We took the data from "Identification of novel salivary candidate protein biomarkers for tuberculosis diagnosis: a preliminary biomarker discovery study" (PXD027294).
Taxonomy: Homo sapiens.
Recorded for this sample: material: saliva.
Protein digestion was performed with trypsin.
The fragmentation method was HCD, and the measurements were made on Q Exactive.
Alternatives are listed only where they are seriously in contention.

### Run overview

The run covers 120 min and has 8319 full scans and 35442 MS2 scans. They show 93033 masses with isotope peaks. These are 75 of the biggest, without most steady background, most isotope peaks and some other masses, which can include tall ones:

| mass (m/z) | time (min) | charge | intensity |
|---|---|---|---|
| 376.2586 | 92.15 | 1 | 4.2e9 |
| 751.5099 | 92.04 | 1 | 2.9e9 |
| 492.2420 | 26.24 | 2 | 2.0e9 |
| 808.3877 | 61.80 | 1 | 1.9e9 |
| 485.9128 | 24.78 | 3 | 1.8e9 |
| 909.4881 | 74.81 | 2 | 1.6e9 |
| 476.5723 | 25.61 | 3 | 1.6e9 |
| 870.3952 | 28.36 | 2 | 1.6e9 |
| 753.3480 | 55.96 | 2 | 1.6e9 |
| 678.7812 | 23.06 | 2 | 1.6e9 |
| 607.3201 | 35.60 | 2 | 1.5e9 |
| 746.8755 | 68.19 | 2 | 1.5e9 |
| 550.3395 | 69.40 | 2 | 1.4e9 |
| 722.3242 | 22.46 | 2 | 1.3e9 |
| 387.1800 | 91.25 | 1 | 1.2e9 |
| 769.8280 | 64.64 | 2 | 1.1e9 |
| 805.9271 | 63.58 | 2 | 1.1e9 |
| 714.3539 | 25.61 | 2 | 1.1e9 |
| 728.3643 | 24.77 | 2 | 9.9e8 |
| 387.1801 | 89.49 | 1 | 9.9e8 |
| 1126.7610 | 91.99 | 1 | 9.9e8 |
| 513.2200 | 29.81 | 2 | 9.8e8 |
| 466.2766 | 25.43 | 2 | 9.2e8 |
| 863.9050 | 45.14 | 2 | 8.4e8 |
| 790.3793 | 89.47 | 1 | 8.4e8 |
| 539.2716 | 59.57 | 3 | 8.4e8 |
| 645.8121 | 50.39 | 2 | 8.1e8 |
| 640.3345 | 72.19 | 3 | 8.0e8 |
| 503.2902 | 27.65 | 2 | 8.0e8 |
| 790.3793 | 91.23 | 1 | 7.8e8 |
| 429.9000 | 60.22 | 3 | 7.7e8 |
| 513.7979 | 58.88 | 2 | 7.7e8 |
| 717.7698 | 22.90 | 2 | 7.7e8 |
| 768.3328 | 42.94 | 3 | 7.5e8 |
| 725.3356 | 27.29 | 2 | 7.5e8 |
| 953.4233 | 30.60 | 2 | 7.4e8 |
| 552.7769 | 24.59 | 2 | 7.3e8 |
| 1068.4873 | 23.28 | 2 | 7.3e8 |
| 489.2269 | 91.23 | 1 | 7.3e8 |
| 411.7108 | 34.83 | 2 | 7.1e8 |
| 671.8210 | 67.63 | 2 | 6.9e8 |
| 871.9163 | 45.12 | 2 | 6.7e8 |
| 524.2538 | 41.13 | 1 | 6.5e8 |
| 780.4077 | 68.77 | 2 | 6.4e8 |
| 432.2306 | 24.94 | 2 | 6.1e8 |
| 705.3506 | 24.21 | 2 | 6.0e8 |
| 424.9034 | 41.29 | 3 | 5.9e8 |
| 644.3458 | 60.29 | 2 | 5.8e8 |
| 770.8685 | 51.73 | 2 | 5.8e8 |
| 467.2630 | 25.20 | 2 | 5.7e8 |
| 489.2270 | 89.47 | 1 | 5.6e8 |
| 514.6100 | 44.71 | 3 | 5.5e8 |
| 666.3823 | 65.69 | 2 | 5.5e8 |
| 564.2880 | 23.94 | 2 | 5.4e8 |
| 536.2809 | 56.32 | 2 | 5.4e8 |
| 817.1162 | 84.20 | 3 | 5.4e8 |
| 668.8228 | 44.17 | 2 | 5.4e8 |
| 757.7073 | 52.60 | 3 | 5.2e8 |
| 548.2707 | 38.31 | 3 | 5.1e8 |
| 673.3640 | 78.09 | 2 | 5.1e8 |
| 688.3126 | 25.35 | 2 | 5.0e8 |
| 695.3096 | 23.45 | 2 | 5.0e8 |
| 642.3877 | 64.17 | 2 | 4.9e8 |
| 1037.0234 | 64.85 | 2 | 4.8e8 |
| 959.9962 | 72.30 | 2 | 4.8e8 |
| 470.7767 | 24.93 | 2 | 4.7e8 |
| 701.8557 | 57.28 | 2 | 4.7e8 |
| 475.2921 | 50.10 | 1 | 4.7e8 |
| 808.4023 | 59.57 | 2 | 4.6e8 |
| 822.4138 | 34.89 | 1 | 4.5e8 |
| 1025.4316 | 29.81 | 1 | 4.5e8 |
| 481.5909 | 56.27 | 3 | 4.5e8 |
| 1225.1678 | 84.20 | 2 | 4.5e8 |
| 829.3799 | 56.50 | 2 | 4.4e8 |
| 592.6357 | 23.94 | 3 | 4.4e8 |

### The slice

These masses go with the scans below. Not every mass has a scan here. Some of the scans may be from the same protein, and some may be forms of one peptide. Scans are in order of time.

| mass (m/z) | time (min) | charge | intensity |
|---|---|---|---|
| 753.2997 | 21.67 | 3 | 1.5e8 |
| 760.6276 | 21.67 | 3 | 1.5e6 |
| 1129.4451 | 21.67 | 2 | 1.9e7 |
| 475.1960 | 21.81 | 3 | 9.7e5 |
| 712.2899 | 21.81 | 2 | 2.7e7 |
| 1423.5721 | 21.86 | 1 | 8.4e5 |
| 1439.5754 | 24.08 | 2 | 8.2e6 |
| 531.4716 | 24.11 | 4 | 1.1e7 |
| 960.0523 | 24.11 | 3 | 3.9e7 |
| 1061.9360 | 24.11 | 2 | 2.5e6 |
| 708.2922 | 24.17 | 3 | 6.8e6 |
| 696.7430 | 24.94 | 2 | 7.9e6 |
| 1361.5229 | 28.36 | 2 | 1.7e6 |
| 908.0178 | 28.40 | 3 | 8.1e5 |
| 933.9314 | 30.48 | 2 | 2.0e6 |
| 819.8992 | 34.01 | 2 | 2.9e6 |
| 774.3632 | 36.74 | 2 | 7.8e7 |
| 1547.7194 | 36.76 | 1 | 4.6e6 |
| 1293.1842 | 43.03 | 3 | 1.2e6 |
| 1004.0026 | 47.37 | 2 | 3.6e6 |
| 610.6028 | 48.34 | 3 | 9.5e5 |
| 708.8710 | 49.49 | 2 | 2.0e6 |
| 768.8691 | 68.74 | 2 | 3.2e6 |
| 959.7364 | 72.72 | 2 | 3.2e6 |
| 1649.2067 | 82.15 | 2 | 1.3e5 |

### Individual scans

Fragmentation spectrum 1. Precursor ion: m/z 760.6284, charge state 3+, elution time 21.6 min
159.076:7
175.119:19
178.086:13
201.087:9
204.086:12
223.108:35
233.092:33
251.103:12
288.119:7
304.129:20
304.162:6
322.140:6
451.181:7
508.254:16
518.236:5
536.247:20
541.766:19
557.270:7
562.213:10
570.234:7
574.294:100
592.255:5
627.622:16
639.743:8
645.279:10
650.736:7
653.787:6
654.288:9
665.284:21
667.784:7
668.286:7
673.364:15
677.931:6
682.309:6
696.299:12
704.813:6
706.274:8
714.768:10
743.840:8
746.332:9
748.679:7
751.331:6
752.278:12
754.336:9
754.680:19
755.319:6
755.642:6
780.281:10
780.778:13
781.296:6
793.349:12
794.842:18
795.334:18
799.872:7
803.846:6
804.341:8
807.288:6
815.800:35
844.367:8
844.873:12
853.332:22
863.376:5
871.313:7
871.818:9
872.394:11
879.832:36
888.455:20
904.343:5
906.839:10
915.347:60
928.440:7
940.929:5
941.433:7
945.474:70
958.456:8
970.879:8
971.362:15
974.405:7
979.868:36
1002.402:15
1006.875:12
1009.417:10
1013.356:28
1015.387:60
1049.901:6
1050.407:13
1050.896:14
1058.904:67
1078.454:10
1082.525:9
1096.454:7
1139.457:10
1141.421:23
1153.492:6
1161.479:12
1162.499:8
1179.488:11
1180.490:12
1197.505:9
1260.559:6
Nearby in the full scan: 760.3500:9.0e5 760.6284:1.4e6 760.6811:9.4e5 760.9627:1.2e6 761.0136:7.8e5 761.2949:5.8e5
Candidate sequences: no reliable match

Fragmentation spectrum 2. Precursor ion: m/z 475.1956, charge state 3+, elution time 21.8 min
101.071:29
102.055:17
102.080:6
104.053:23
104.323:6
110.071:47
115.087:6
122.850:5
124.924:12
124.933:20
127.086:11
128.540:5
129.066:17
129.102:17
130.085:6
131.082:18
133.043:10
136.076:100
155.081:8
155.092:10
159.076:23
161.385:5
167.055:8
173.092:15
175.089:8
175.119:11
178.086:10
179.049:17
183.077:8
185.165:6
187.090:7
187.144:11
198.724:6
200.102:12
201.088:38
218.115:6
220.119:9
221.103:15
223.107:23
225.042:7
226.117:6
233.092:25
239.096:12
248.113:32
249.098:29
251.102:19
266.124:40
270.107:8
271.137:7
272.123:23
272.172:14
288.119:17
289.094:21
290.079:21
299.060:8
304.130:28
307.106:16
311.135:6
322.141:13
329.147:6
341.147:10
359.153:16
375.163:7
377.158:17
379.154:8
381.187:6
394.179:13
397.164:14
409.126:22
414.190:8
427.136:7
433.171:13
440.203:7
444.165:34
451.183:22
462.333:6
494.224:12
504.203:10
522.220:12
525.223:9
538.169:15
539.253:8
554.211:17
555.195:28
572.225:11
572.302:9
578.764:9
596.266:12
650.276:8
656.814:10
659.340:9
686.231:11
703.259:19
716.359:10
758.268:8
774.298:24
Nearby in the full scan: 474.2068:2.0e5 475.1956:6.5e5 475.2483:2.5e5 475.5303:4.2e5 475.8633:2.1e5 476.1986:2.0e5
Candidate sequences:
#1 YSAEAQAMQHQC(+57.02), 99%
Peak identities:
179.049 → y1 +C(+57.02)
307.106 → y2 +Q
444.165 → y3 +H
572.225 → y4 +Q
703.259 → y5 +M
774.298 → y6 +A
251.102 → b2 +YS
322.141 → b3 +A
451.183 → b4 +E
522.220 → b5 +A
650.276 → b6 +Q
289.094 → y2-H2O
290.079 → y2-NH3
427.136 → y3-NH3
554.211 → y4-H2O
555.195 → y4-NH3
686.231 → y5-NH3
233.092 → b2-H2O
304.130 → b3-H2O
433.171 → b4-H2O
504.203 → b5-H2O
223.107 → a2
494.224 → a5
270.107 → int. SAE-H2O
272.123 → int. AEA
288.119 → int. SAE
311.135 → int. EAQ-H2O
329.147 → int. EAQ
359.153 → int. SAEA
397.164 → int. MQH
525.223 → int. MQHQ
101.071 → imm Q
102.055 → imm E
104.053 → imm M
110.071 → imm H
133.043 → imm C(cam)
136.076 → imm Y

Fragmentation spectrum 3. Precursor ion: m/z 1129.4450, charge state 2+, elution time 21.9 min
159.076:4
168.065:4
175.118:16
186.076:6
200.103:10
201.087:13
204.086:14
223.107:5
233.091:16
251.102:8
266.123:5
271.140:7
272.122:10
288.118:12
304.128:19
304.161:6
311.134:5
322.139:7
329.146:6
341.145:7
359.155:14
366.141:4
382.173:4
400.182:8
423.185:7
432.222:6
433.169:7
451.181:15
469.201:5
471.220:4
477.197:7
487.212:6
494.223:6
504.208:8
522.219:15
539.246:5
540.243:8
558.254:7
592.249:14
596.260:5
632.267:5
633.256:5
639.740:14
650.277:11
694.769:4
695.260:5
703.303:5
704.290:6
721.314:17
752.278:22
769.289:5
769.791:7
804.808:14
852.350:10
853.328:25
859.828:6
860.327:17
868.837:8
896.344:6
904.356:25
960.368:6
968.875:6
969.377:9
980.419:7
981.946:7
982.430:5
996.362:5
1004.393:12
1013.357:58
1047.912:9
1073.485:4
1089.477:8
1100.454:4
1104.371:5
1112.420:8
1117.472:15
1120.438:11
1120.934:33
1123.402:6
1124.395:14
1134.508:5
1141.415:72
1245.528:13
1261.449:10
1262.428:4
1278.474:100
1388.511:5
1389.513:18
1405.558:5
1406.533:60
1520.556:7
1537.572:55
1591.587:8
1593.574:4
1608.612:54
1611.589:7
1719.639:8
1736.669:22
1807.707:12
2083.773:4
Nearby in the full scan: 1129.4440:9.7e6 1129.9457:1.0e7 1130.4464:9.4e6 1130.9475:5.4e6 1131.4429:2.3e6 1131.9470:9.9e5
Relative to scan 2, this peptide measures about 834.31 Da heavier. The peaks in common include scan 2's b2, b3, b4, b5 and b6. Moved by the same mass: that scan's y1 to 1013.357 (y7 here), y2 to 1141.415 (y8 here), y3 to 1278.474 (y9 here), y4 to 1406.533 (y10 here), y5 to 1537.572 (y11 here).
Candidate sequences:
#1 YSAEAQAMQHQC(+57.02)TC(+57.02)C(+57.02)QER, 99%
Peak identities:
175.118 → y1 +R
304.161 → y2 +E
432.222 → y3 +Q
592.249 → y4 +C(+57.02)
752.278 → y5 +C(+57.02)
853.328 → y6 +T
1013.357 → y7 +C(+57.02)
1141.415 → y8 +Q
1278.474 → y9 +H
639.740 → y9^2
1406.533 → y10 +Q
1537.572 → y11 +M
769.289 → y11^2
1608.612 → y12 +A
804.808 → y12^2
1736.669 → y13 +Q
868.837 → y13^2
1807.707 → y14 +A
904.356 → y14^2
968.875 → y15^2 +E
1004.393 → y16^2 +A
1047.912 → y17^2 +S
251.102 → b2 +YS
322.139 → b3 +A
451.181 → b4 +E
522.219 → b5 +A
650.277 → b6 +Q
721.314 → b7 +A
852.350 → b8 +M
980.419 → b9 +Q
1117.472 → b10 +H
1245.528 → b11 +Q
1405.558 → b12 +C(+57.02)
2083.773 → b17
1123.402 → y8-H2O
1124.395 → y8-NH3
1261.449 → y9-NH3
1389.513 → y10-NH3
695.260 → y10-NH3^2
1520.556 → y11-NH3
1591.587 → y12-NH3
1719.639 → y13-NH3
859.828 → y13-H2O^2
860.327 → y13-NH3^2
960.368 → y15-NH3^2
233.091 → b2-H2O
304.128 → b3-H2O
433.169 → b4-H2O
504.208 → b5-H2O
632.267 → b6-H2O
633.256 → b6-NH3
703.303 → b7-H2O
704.290 → b7-NH3
694.769 → b12-NH3^2
223.107 → a2
423.185 → a4
494.223 → a5
1089.477 → a10
1120.438 → parent-H2O^2
1120.934 → parent-NH3^2
159.076 → int. SA
200.103 → int. AQ
201.087 → int. AE
266.123 → int. QH
271.140 → int. AQA
272.122 → int. AEA
288.118 → int. SAE
311.134 → int. EAQ-H2O
329.146 → int. EAQ
359.155 → int. SAEA
400.182 → int. AEAQ
769.791 → y11^2 iso1
969.377 → y15^2 iso1

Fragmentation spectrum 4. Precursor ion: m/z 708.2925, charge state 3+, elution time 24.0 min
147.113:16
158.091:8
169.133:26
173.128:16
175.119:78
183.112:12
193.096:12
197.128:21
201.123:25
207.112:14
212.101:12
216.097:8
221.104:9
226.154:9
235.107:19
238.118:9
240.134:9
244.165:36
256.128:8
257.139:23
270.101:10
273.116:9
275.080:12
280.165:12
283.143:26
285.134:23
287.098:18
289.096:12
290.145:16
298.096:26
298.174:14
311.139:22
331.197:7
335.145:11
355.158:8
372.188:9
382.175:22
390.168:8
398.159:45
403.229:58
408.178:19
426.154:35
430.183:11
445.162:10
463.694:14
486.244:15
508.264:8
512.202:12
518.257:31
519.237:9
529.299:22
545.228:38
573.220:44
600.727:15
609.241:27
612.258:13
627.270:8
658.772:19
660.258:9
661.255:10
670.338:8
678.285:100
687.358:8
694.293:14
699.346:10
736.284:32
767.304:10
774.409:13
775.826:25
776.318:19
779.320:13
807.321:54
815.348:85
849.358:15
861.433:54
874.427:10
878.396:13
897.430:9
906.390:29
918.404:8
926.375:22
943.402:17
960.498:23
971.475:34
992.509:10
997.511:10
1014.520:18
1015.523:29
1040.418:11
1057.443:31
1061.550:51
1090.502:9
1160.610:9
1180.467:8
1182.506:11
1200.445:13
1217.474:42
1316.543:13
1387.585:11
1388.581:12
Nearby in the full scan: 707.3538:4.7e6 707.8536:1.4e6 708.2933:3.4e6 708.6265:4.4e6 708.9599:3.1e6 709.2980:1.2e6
Candidate sequences:
#1 AGC(+57.02)HFYAVC(+57.02)NQHC(+57.02)DIDR, 99%
Peak identities:
175.119 → y1 +R
290.145 → y2 +D
403.229 → y3 +I
518.257 → y4 +D
678.285 → y5 +C(+57.02)
815.348 → y6 +H
408.178 → y6^2
943.402 → y7 +Q
1057.443 → y8 +N
1217.474 → y9 +C(+57.02)
609.241 → y9^2
1316.543 → y10 +V
658.772 → y10^2
1387.585 → y11 +A
694.293 → y11^2
775.826 → y12^2 +Y
849.358 → y13^2 +F
612.258 → y14^3 +H
289.096 → b3 +AGC(+57.02)
426.154 → b4 +H
573.220 → b5 +F
736.284 → b6 +Y
807.321 → b7 +A
906.390 → b8 +V
1180.467 → b10 +C(+57.02)N
158.091 → y1-NH3
273.116 → y2-NH3
661.255 → y5-NH3
926.375 → y7-NH3
463.694 → y7-NH3^2
1040.418 → y8-NH3
1200.445 → y9-NH3
600.727 → y9-NH3^2
767.304 → y12-NH3^2
398.159 → a4
545.228 → a5
878.396 → a8
207.112 → int. YA-CO
235.107 → int. YA
257.139 → int. HF-CO
270.101 → int. C(+57.02)H-CO
275.080 → int. C(+57.02)N
283.143 → int. FY-CO
285.134 → int. HF
298.096 → int. C(+57.02)H
311.139 → int. FY
382.175 → int. FYA
445.162 → int. C(+57.02)HF
519.237 → int. HFYA
1388.581 → y11 iso1

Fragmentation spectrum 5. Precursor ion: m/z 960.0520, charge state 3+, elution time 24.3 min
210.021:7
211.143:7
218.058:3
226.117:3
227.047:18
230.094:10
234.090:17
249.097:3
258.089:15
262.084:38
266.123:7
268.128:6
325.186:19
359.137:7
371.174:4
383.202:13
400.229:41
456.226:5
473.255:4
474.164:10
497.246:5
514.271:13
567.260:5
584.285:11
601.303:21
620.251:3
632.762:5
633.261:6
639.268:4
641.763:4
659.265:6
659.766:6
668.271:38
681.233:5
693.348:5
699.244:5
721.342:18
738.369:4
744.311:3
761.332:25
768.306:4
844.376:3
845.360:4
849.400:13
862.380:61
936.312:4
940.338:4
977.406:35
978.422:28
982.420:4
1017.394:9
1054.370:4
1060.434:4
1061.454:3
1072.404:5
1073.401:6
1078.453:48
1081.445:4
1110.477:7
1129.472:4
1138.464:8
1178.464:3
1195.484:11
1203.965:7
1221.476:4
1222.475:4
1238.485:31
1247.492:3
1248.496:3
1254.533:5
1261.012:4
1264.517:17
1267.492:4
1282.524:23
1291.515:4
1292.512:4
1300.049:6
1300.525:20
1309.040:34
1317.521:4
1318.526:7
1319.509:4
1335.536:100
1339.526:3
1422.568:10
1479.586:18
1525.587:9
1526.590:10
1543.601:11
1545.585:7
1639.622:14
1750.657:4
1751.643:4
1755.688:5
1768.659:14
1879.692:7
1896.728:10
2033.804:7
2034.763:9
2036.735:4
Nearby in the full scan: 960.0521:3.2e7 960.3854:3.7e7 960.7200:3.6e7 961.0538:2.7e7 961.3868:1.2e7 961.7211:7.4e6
Candidate sequences:
#1 TC(+57.02)PLNMQHQEC(+57.02)GSPC(+57.02)TDTC(+57.02)SNPQR, 99%
Peak identities:
400.229 → y3 +PQR
514.271 → y4 +N
601.303 → y5 +S
761.332 → y6 +C(+57.02)
862.380 → y7 +T
977.406 → y8 +D
1078.453 → y9 +T
1238.485 → y10 +C(+57.02)
1335.536 → y11 +P
668.271 → y11^2
1422.568 → y12 +S
1479.586 → y13 +G
1639.622 → y14 +C(+57.02)
1768.659 → y15 +E
1896.728 → y16 +Q
1017.394 → y17^2 +H
1203.965 → y20^2 +NMQ
1309.040 → y22^2 +PL
262.084 → b2 +TC(+57.02)
359.137 → b3 +P
845.360 → b7
982.420 → b8 +H
1110.477 → b9 +Q
1543.601 → b13
383.202 → y3-NH3
497.246 → y4-NH3
744.311 → y6-NH3
844.376 → y7-H2O
1060.434 → y9-H2O
1317.521 → y11-H2O
659.265 → y11-H2O^2
1750.657 → y15-H2O
1751.643 → y15-NH3
1879.692 → y16-NH3
1300.525 → y22-NH3^2
1525.587 → b13-H2O
234.090 → a2
211.143 → int. PL
218.058 → int. C(+57.02)G
226.117 → int. PQ
230.094 → int. C(+57.02)P-CO
258.089 → int. C(+57.02)P
266.123 → int. QH
325.186 → int. PLN
371.174 → int. C(+57.02)PL
456.226 → int. PLNM
474.164 → int. PC(+57.02)TD
584.285 → int. PLNMQ
721.342 → int. PLNMQH
659.766 → y11-H2O^2 iso1
1318.526 → y11-H2O iso1
1526.590 → b13-H2O iso1

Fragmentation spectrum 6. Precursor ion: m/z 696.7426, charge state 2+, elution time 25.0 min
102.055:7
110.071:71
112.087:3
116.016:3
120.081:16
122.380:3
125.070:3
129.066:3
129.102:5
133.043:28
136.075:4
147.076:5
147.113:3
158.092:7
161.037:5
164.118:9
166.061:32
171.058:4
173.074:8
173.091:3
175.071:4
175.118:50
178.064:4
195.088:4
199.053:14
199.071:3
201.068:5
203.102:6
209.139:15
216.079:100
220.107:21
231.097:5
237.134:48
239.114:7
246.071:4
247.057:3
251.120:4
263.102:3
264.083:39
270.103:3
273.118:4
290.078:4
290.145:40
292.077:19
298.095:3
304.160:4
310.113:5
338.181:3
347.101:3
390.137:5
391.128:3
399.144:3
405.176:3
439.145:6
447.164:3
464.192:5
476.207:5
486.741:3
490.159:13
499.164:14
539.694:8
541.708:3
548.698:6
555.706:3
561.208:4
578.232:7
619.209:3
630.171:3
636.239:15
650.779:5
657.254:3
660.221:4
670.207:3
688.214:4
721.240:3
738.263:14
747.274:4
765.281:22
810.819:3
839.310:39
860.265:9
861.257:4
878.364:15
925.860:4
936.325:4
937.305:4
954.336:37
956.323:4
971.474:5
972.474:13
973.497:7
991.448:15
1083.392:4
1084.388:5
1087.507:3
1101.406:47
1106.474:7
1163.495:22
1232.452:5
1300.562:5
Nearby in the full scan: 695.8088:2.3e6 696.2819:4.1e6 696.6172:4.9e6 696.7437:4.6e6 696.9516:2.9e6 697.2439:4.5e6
Candidate sequences:
#1 C(+57.02)MFDTC(+57.02)NC(+57.02)ER, 99%
Peak identities:
175.118 → y1 +R
304.160 → y2 +E
464.192 → y3 +C(+57.02)
578.232 → y4 +N
738.263 → y5 +C(+57.02)
839.310 → y6 +T
954.336 → y7 +D
1101.406 → y8 +F
1232.452 → y9 +M
292.077 → b2 +C(+57.02)M
439.145 → b3 +F
158.092 → y1-NH3
447.164 → y3-NH3
561.208 → y4-NH3
721.240 → y5-NH3
936.325 → y7-H2O
937.305 → y7-NH3
1083.392 → y8-H2O
1084.388 → y8-NH3
133.043 → a1
264.083 → a2
102.055 → imm E
112.087 → imm R-NH3
120.081 → imm F

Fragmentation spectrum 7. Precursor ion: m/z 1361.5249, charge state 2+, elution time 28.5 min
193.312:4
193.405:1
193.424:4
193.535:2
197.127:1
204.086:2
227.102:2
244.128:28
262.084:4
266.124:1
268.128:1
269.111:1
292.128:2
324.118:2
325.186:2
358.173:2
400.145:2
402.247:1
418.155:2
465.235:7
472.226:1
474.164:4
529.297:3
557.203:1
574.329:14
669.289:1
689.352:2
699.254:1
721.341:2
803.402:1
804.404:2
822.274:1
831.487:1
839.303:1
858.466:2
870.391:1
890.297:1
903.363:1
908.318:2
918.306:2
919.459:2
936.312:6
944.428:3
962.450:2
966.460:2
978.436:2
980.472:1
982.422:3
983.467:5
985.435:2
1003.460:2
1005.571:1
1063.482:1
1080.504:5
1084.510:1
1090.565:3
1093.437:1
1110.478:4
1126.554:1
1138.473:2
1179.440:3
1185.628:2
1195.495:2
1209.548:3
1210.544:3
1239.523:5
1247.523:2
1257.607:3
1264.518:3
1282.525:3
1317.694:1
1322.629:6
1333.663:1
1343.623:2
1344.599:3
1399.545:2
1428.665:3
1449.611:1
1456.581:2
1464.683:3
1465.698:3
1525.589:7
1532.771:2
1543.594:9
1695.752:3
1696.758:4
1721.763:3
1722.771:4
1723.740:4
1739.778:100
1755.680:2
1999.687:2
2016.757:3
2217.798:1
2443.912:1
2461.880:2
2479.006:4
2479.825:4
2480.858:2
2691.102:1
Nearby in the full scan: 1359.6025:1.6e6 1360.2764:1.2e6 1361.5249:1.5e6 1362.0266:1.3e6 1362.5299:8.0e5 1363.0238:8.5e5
Compared with scan 5, the neutral mass is about 156.10 Da lighter. Shared peaks include scan 5's b2, b8, b9 and b13. Moved by the same mass: that scan's y3 to 244.128 (y2 here), y4 to 358.173 (y3 here), y11 to 1179.440 (y10 here).
Candidate sequences:
#1 TC(+57.02)PLNMQHQEC(+57.02)GSPC(+57.02)TDTC(+57.02)SNPQ, 99%
Peak identities:
244.128 → y2 +PQ
358.173 → y3 +N
1179.440 → y10
262.084 → b2 +TC(+57.02)
472.226 → b4 +PL
982.422 → b8
1110.478 → b9 +Q
1239.523 → b10 +E
1399.545 → b11 +C(+57.02)
1456.581 → b12 +G
1543.594 → b13 +S
2016.757 → b17
227.102 → y2-NH3
2443.912 → y21-NH3
1093.437 → b9-NH3
1525.589 → b13-H2O
2461.880 → b21-NH3
325.186 → int. PLN
474.164 → int. PC(+57.02)TD
721.341 → int. PLNMQH

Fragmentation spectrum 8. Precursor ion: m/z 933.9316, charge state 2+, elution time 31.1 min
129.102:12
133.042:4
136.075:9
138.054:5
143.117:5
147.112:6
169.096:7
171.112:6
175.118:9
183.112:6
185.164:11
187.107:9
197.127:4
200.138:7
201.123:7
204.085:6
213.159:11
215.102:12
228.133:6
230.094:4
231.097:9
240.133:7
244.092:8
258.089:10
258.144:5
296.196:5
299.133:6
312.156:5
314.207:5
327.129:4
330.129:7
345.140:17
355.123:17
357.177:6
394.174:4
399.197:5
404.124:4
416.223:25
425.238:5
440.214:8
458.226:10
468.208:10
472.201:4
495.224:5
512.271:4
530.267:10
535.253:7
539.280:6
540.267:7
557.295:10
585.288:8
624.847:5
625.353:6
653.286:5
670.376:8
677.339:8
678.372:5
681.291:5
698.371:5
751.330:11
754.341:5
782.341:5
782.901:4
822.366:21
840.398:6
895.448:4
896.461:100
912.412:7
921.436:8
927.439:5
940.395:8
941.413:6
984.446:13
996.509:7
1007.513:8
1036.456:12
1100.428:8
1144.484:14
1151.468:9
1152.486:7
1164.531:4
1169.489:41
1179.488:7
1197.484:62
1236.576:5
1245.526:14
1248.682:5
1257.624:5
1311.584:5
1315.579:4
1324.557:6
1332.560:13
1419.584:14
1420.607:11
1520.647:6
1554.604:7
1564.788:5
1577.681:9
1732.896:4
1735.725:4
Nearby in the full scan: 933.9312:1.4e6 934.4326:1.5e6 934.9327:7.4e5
Candidate sequences:
#1 IVTENIPC(+57.02)GT(+27.99)TGTTC(+57.02)SK, 45%
#2 IVTENIPC(+57.02)GTTGT(+27.99)TC(+57.02)SK, 25%
#3 IVTENIPC(+57.02)GTT(+27.99)GTTC(+57.02)SK, 20%
Peak identities (top candidate):
147.112 → y1 +K
394.174 → y3 +C(+57.02)S
495.224 → y4 +T
653.286 → y6 +GT
754.341 → y7 +T
940.395 → y9 +GT(+27.99)
1100.428 → y10 +C(+57.02)
1197.484 → y11 +P
213.159 → b2 +IV
314.207 → b3 +T
557.295 → b5 +EN
670.376 → b6 +I
129.102 → y1-H2O
1179.488 → y11-H2O
296.196 → b3-H2O
425.238 → b4-H2O
539.280 → b5-H2O
540.267 → b5-NH3
185.164 → a2
133.042 → imm C(cam)

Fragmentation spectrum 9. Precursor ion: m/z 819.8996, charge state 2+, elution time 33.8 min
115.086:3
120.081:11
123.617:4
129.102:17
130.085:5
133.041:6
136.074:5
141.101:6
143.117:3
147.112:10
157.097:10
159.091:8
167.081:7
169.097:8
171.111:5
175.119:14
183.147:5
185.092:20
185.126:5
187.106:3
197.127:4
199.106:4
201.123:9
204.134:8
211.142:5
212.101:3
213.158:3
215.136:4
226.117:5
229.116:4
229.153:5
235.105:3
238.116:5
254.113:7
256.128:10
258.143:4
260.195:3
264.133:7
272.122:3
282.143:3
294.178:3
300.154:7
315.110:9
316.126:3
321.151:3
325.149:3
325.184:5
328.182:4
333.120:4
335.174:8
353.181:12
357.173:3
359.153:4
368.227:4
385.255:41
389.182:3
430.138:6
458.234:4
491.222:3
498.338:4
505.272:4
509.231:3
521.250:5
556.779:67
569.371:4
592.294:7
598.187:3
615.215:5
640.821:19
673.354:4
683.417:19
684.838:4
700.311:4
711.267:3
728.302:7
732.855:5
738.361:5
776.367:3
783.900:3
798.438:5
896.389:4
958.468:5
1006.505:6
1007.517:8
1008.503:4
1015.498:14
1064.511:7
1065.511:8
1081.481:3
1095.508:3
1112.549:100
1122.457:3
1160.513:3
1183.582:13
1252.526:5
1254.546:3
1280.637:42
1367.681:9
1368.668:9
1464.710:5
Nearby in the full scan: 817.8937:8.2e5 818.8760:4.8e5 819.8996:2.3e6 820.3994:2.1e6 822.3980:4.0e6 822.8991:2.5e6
Candidate sequences:
#1 SSPSPAPGC(+57.02)DNAIPLR, 99%
Peak identities:
175.119 → y1 +R
385.255 → y3 +PL
498.338 → y4 +I
569.371 → y5 +A
683.417 → y6 +N
798.438 → y7 +D
958.468 → y8 +C(+57.02)
1015.498 → y9 +G
1112.549 → y10 +P
556.779 → y10^2
1183.582 → y11 +A
592.294 → y11^2
1280.637 → y12 +P
640.821 → y12^2
1367.681 → y13 +S
1464.710 → y14 +P
732.855 → y14^2
776.367 → y15^2 +S
272.122 → b3 +SSP
359.153 → b4 +S
1254.546 → b13
368.227 → y3-NH3
1095.508 → y10-NH3
254.113 → b3-H2O
509.231 → b6-H2O
141.101 → int. PA-CO
157.097 → int. SP-CO
167.081 → int. SP-H2O
169.097 → int. PA
183.147 → int. IP-CO
185.092 → int. SP
185.126 → int. AI
211.142 → int. IP
226.117 → int. APG
238.116 → int. SPA-H2O
256.128 → int. SPA
264.133 → int. PSP-H2O
282.143 → int. PSP
315.110 → int. PGC(+57.02)
353.181 → int. PSPA
430.138 → int. PGC(+57.02)D
615.215 → int. PGC(+57.02)DNA
133.041 → imm C(cam)

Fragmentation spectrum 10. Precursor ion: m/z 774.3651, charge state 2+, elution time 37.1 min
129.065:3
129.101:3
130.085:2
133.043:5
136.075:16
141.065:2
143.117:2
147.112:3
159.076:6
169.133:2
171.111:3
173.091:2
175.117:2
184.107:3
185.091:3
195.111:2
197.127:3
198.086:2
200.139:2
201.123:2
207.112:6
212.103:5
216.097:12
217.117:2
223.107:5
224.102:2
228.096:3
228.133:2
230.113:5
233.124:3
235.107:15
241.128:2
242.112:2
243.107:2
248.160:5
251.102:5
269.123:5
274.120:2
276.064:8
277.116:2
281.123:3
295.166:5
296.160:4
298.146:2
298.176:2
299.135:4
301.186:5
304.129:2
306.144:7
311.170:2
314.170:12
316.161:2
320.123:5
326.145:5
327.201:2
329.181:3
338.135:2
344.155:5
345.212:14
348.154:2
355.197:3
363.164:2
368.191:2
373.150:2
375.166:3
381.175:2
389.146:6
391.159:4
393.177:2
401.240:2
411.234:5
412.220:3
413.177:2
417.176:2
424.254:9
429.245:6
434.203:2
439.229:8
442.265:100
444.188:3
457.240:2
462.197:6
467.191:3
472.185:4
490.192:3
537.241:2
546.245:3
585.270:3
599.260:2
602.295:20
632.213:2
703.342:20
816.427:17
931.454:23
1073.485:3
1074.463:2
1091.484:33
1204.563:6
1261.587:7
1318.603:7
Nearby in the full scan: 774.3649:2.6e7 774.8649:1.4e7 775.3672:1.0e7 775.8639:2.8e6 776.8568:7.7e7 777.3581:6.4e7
Candidate sequences:
#1 GATGGLC(+57.02)DLTC(+57.02)PPTK, 99%
Peak identities:
147.112 → y1 +K
248.160 → y2 +T
345.212 → y3 +P
442.265 → y4 +P
602.295 → y5 +C(+57.02)
703.342 → y6 +T
816.427 → y7 +L
931.454 → y8 +D
1091.484 → y9 +C(+57.02)
546.245 → y9^2
1204.563 → y10 +L
1261.587 → y11 +G
1318.603 → y12 +G
129.065 → b2 +GA
230.113 → b3 +T
344.155 → b5 +GG
457.240 → b6 +L
129.101 → y1-H2O
130.085 → y1-NH3
327.201 → y3-H2O
424.254 → y4-H2O
585.270 → y5-NH3
1074.463 → y9-NH3
537.241 → y9-H2O^2
212.103 → b3-H2O
269.123 → b4-H2O
326.145 → b5-H2O
439.229 → b6-H2O
599.260 → b7-H2O
316.161 → a5
429.245 → a6
141.065 → int. TG-H2O
143.117 → int. GL-CO
159.076 → int. TG
171.111 → int. GL
173.091 → int. AT
195.111 → int. PP
198.086 → int. TGG-H2O
216.097 → int. TGG
228.133 → int. GGL
274.120 → int. LC(+57.02)
276.064 → int. C(+57.02)D
296.160 → int. PPT
329.181 → int. TGGL
375.166 → int. LTC(+57.02)
389.146 → int. LC(+57.02)D
490.192 → int. C(+57.02)DLT
133.043 → imm C(cam)

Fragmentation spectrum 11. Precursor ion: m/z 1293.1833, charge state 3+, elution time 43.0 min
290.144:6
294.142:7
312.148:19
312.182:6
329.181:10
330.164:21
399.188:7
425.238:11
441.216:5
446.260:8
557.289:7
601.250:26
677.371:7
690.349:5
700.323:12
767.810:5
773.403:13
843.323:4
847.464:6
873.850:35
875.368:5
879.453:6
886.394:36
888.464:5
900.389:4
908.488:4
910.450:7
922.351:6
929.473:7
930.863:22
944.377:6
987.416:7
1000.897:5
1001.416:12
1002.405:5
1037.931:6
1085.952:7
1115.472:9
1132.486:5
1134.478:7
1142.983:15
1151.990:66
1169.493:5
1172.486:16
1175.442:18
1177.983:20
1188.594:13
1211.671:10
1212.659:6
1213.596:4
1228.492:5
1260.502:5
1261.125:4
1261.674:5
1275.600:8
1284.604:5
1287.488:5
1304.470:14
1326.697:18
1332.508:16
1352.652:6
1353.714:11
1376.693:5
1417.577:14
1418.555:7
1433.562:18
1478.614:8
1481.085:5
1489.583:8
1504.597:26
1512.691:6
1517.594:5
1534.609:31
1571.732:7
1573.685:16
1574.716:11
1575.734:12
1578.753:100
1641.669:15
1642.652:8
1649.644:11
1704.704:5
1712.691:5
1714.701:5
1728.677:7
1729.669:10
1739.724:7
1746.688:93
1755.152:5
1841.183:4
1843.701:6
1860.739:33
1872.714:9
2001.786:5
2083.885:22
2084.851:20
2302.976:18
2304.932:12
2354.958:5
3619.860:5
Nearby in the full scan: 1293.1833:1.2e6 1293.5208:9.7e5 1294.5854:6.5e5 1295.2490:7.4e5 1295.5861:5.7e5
Candidate sequences:
#1 VPTAENC(+57.02)QSC(+57.02)N(+0.98)C(+57.02)TPSGIQC(+57.02)AHSLEAC(+57.02)TC(+57.02)TYEDR, 85%
Peak identities:
290.144 → y2 +DR
843.323 → y6
944.377 → y7 +T
1175.442 → y9 +AC(+57.02)
1304.470 → y10 +E
1417.577 → y11 +L
1504.597 → y12 +S
1641.669 → y13 +H
1712.691 → y14 +A
1872.714 → y15 +C(+57.02)
1000.897 → y16^2 +Q
1085.952 → y18^2 +GI
2354.958 → y20 +PS
1177.983 → y20^2
1228.492 → y21^2 +T
1489.583 → y25^2
1755.152 → y29^2
1841.183 → y31^2 +TA
900.389 → b8
987.416 → b9 +S
1169.493 → y20-NH3^2
1481.085 → y25-NH3^2
1860.739 → b17-NH3
1843.701 → b32-NH3^2
1287.488 → parent-NH3^3

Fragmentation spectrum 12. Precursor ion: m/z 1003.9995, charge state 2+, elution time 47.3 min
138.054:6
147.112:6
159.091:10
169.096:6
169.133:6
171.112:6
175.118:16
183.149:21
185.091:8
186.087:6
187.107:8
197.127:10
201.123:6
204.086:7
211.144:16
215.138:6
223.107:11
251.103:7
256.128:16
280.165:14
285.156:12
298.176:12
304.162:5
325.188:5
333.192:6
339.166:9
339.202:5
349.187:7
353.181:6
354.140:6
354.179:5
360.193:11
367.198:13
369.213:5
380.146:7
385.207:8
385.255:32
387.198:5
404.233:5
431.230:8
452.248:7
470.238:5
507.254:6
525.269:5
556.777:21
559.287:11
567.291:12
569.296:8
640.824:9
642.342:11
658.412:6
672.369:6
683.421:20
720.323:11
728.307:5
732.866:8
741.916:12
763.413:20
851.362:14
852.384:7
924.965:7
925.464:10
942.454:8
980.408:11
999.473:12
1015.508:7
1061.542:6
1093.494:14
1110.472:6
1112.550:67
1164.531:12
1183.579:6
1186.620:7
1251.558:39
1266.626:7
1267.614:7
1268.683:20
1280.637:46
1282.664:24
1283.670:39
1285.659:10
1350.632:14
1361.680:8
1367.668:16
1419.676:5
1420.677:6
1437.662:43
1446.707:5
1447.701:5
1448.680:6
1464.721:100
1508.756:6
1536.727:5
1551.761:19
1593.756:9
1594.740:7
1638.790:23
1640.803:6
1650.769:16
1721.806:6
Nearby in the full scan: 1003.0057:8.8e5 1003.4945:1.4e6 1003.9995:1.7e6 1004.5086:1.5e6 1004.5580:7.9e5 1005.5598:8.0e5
Compared with scan 9, this peptide measures about 368.20 Da heavier. Recurring here: scan 9's y10, y10^2, y11, y12, y12^2, y13, y14 and y14^2.
Candidate sequences:
#1 SAPLSSPSPAPGC(+57.02)DNAIPLR, 99%
Peak identities:
175.118 → y1 +R
385.255 → y3 +PL
683.421 → y6 +NAI
1112.550 → y10
556.777 → y10^2
1183.579 → y11 +A
1280.637 → y12 +P
640.824 → y12^2
1367.668 → y13 +S
1464.721 → y14 +P
732.866 → y14^2
1551.761 → y15 +S
1638.790 → y16 +S
924.965 → y18^2 +PL
256.128 → b3 +SAP
369.213 → b4 +L
1446.707 → y14-H2O
1447.701 → y14-NH3
525.269 → b6-H2O
280.165 → int. PLS-H2O
298.176 → int. PLS
353.181 → int. PSPA
385.207 → int. PLSS
507.254 → int. PSPAPG
569.296 → int. PLSSPS
925.464 → y18^2 iso1

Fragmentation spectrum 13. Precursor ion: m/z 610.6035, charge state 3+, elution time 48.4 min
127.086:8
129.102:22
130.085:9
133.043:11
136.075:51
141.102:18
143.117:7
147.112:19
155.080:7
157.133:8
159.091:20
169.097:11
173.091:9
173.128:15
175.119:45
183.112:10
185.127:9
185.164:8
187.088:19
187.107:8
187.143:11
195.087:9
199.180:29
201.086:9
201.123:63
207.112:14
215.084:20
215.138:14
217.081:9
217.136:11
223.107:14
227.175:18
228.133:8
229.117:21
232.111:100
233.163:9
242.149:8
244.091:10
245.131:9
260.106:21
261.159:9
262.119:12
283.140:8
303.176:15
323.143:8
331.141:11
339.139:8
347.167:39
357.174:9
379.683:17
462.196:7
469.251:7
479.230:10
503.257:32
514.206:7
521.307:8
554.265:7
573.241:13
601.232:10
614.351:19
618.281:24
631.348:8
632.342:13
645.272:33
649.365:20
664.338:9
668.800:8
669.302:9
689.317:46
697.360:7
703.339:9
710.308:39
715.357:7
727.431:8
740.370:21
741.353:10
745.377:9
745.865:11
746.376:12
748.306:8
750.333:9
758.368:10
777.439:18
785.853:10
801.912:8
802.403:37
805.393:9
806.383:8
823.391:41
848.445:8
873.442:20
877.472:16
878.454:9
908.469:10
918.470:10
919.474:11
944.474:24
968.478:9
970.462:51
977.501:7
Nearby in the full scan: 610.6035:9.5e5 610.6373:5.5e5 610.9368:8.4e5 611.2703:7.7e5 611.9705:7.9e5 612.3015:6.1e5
Candidate sequences:
#1 C(+57.02)VAYGDGHFITFDGDR, 99%
Peak identities:
175.119 → y1 +R
347.167 → y3 +GD
462.196 → y4 +D
710.308 → y6 +TF
823.391 → y7 +I
970.462 → y8 +F
554.265 → y9^2 +H
668.800 → y12^2 +GDG
750.333 → y13^2 +Y
785.853 → y14^2 +A
260.106 → b2 +C(+57.02)V
331.141 → b3 +A
805.393 → y7-H2O
133.043 → a1
232.111 → a2
136.075 → imm Y
669.302 → y12^2 iso1

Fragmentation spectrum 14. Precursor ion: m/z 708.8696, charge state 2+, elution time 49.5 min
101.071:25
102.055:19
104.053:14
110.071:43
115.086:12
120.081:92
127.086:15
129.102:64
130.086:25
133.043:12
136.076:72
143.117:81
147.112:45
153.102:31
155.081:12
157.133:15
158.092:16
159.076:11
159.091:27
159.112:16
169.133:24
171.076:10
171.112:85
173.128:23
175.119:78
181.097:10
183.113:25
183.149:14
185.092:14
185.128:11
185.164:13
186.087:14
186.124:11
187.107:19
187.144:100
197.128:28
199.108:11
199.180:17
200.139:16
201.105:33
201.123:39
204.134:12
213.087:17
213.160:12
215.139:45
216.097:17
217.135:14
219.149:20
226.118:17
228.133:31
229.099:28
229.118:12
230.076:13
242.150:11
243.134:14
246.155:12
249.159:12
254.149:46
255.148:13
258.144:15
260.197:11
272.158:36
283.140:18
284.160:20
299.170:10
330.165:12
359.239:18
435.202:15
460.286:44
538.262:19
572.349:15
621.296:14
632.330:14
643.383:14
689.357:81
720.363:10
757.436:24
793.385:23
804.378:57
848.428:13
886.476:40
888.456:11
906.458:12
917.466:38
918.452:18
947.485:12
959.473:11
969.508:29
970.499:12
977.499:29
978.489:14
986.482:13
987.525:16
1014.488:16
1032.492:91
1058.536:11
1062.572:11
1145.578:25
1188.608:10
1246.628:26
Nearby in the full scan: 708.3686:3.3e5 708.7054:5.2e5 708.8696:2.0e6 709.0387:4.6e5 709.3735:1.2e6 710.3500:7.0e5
Candidate sequences:
#1 AVTLS(+27.99)LDGGDTAIR, 90%
Peak identities:
175.119 → y1 +R
359.239 → y3 +AI
460.286 → y4 +T
632.330 → y6 +GD
689.357 → y7 +G
804.378 → y8 +D
917.466 → y9 +L
1032.492 → y10 +S(+27.99)
1145.578 → y11 +L
1246.628 → y12 +T
171.112 → b2 +AV
272.158 → b3 +T
158.092 → y1-NH3
1014.488 → y10-H2O
153.102 → b2-H2O
254.149 → b3-H2O
143.117 → a2
230.076 → int. DGG
330.165 → int. TLS(+27.99)

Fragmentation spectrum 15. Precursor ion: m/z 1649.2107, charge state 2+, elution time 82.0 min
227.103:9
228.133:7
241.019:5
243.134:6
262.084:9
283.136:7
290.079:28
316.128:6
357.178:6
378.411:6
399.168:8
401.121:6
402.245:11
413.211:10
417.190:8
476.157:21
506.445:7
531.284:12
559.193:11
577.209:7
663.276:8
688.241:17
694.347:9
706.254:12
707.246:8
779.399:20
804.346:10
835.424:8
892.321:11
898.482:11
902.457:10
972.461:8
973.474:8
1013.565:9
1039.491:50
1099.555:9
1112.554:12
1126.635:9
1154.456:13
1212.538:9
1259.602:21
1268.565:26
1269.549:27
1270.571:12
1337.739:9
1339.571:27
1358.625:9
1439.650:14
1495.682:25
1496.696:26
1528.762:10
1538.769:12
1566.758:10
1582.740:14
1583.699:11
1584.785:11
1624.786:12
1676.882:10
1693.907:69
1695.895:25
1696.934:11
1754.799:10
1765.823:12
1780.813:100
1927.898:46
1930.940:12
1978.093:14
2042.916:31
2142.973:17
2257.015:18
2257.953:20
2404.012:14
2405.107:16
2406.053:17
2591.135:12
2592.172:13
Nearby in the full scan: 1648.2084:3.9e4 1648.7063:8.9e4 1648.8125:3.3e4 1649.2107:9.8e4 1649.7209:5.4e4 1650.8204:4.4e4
Candidate sequences:
#1 C(+57.02)EWTEWFDVDFPTSGVAGGDMETFENIR selected as M+2, 99%
Peak identities:
402.245 → y3 +NIR
531.284 → y4 +E
779.399 → y6 +TF
1039.491 → y8 +ME
1268.565 → y11 +GGD
1339.571 → y12 +A
1495.682 → y14 +GV
1582.740 → y15 +S
1780.813 → y17 +PT
1927.898 → y18 +F
2042.916 → y19 +D
2257.015 → y21 +DV
290.079 → b2 +C(+57.02)E
476.157 → b3 +W
577.209 → b4 +T
706.254 → b5 +E
892.321 → b6 +W
559.193 → b4-H2O
688.241 → b5-H2O
262.084 → a2
228.133 → int. NI
316.128 → int. EW
357.178 → int. ENI
1496.696 → y14 iso1

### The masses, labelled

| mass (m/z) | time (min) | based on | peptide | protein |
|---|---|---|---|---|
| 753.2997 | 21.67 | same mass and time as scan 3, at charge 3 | YSAEAQAMQHQC(+57.02)TC(+57.02)C(+57.02)QER | MUC5B |
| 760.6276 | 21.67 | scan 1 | unknown | - |
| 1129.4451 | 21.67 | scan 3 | YSAEAQAMQHQC(+57.02)TC(+57.02)C(+57.02)QER | MUC5B |
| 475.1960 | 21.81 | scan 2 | YSAEAQAMQHQC(+57.02) | MUC5B |
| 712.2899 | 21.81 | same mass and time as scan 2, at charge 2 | YSAEAQAMQHQC(+57.02) | MUC5B |
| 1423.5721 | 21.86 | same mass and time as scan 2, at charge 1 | YSAEAQAMQHQC(+57.02) | MUC5B |
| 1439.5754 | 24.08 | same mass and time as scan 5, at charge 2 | TC(+57.02)PLNMQHQEC(+57.02)GSPC(+57.02)TDTC(+57.02)SNPQR | MUC5B |
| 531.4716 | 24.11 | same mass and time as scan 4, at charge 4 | AGC(+57.02)HFYAVC(+57.02)NQHC(+57.02)DIDR | MUC5B |
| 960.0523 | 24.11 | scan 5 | TC(+57.02)PLNMQHQEC(+57.02)GSPC(+57.02)TDTC(+57.02)SNPQR | MUC5B |
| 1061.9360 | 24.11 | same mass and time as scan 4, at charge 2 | AGC(+57.02)HFYAVC(+57.02)NQHC(+57.02)DIDR | MUC5B |
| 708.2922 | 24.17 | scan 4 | AGC(+57.02)HFYAVC(+57.02)NQHC(+57.02)DIDR | MUC5B |
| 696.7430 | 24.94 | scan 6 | C(+57.02)MFDTC(+57.02)NC(+57.02)ER | MUC5B (or a close relative) |
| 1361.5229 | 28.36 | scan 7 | TC(+57.02)PLNMQHQEC(+57.02)GSPC(+57.02)TDTC(+57.02)SNPQ | MUC5B |
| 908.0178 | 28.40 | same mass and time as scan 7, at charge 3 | TC(+57.02)PLNMQHQEC(+57.02)GSPC(+57.02)TDTC(+57.02)SNPQ | MUC5B |
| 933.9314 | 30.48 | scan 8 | IVTENIPC(+57.02)GT(+27.99)TGTTC(+57.02)SK (site uncertain) | MUC5B |
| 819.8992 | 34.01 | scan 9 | SSPSPAPGC(+57.02)DNAIPLR | MUC5B |
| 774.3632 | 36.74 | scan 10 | GATGGLC(+57.02)DLTC(+57.02)PPTK | MUC5B |
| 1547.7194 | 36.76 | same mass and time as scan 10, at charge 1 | GATGGLC(+57.02)DLTC(+57.02)PPTK | MUC5B |
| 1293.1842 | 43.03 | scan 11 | VPTAENC(+57.02)QSC(+57.02)N(+0.98)C(+57.02)TPSGIQC(+57.02)AHSLEAC(+57.02)TC(+57.02)TYEDR | MUC5B |
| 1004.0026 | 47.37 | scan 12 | SAPLSSPSPAPGC(+57.02)DNAIPLR | MUC5B |
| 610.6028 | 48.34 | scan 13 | C(+57.02)VAYGDGHFITFDGDR | MUC5B |
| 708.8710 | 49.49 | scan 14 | AVTLS(+27.99)LDGGDTAIR | MUC5B |
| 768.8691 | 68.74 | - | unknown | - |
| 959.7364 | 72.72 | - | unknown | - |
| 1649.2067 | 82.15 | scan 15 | C(+57.02)EWTEWFDVDFPTSGVAGGDMETFENIR selected as M+2 | MUC5B |

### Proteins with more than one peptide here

- Scans 2, 3, 4, 5, 6, 7, 8, 9, 10, 11, 12, 13, 14 and 15: 14 peptides of Mucin-5B (MUC5B, Q9HC84). These scans cover residues 328-351, 480-493, 648-657, 895-910, 937-953, 1234-1266, 1788-1815, 4965-4981, 4995-5014, 5349-5363 and 5691-5708 of its 5762 residues. 1 of the peptides could also come from a close relative.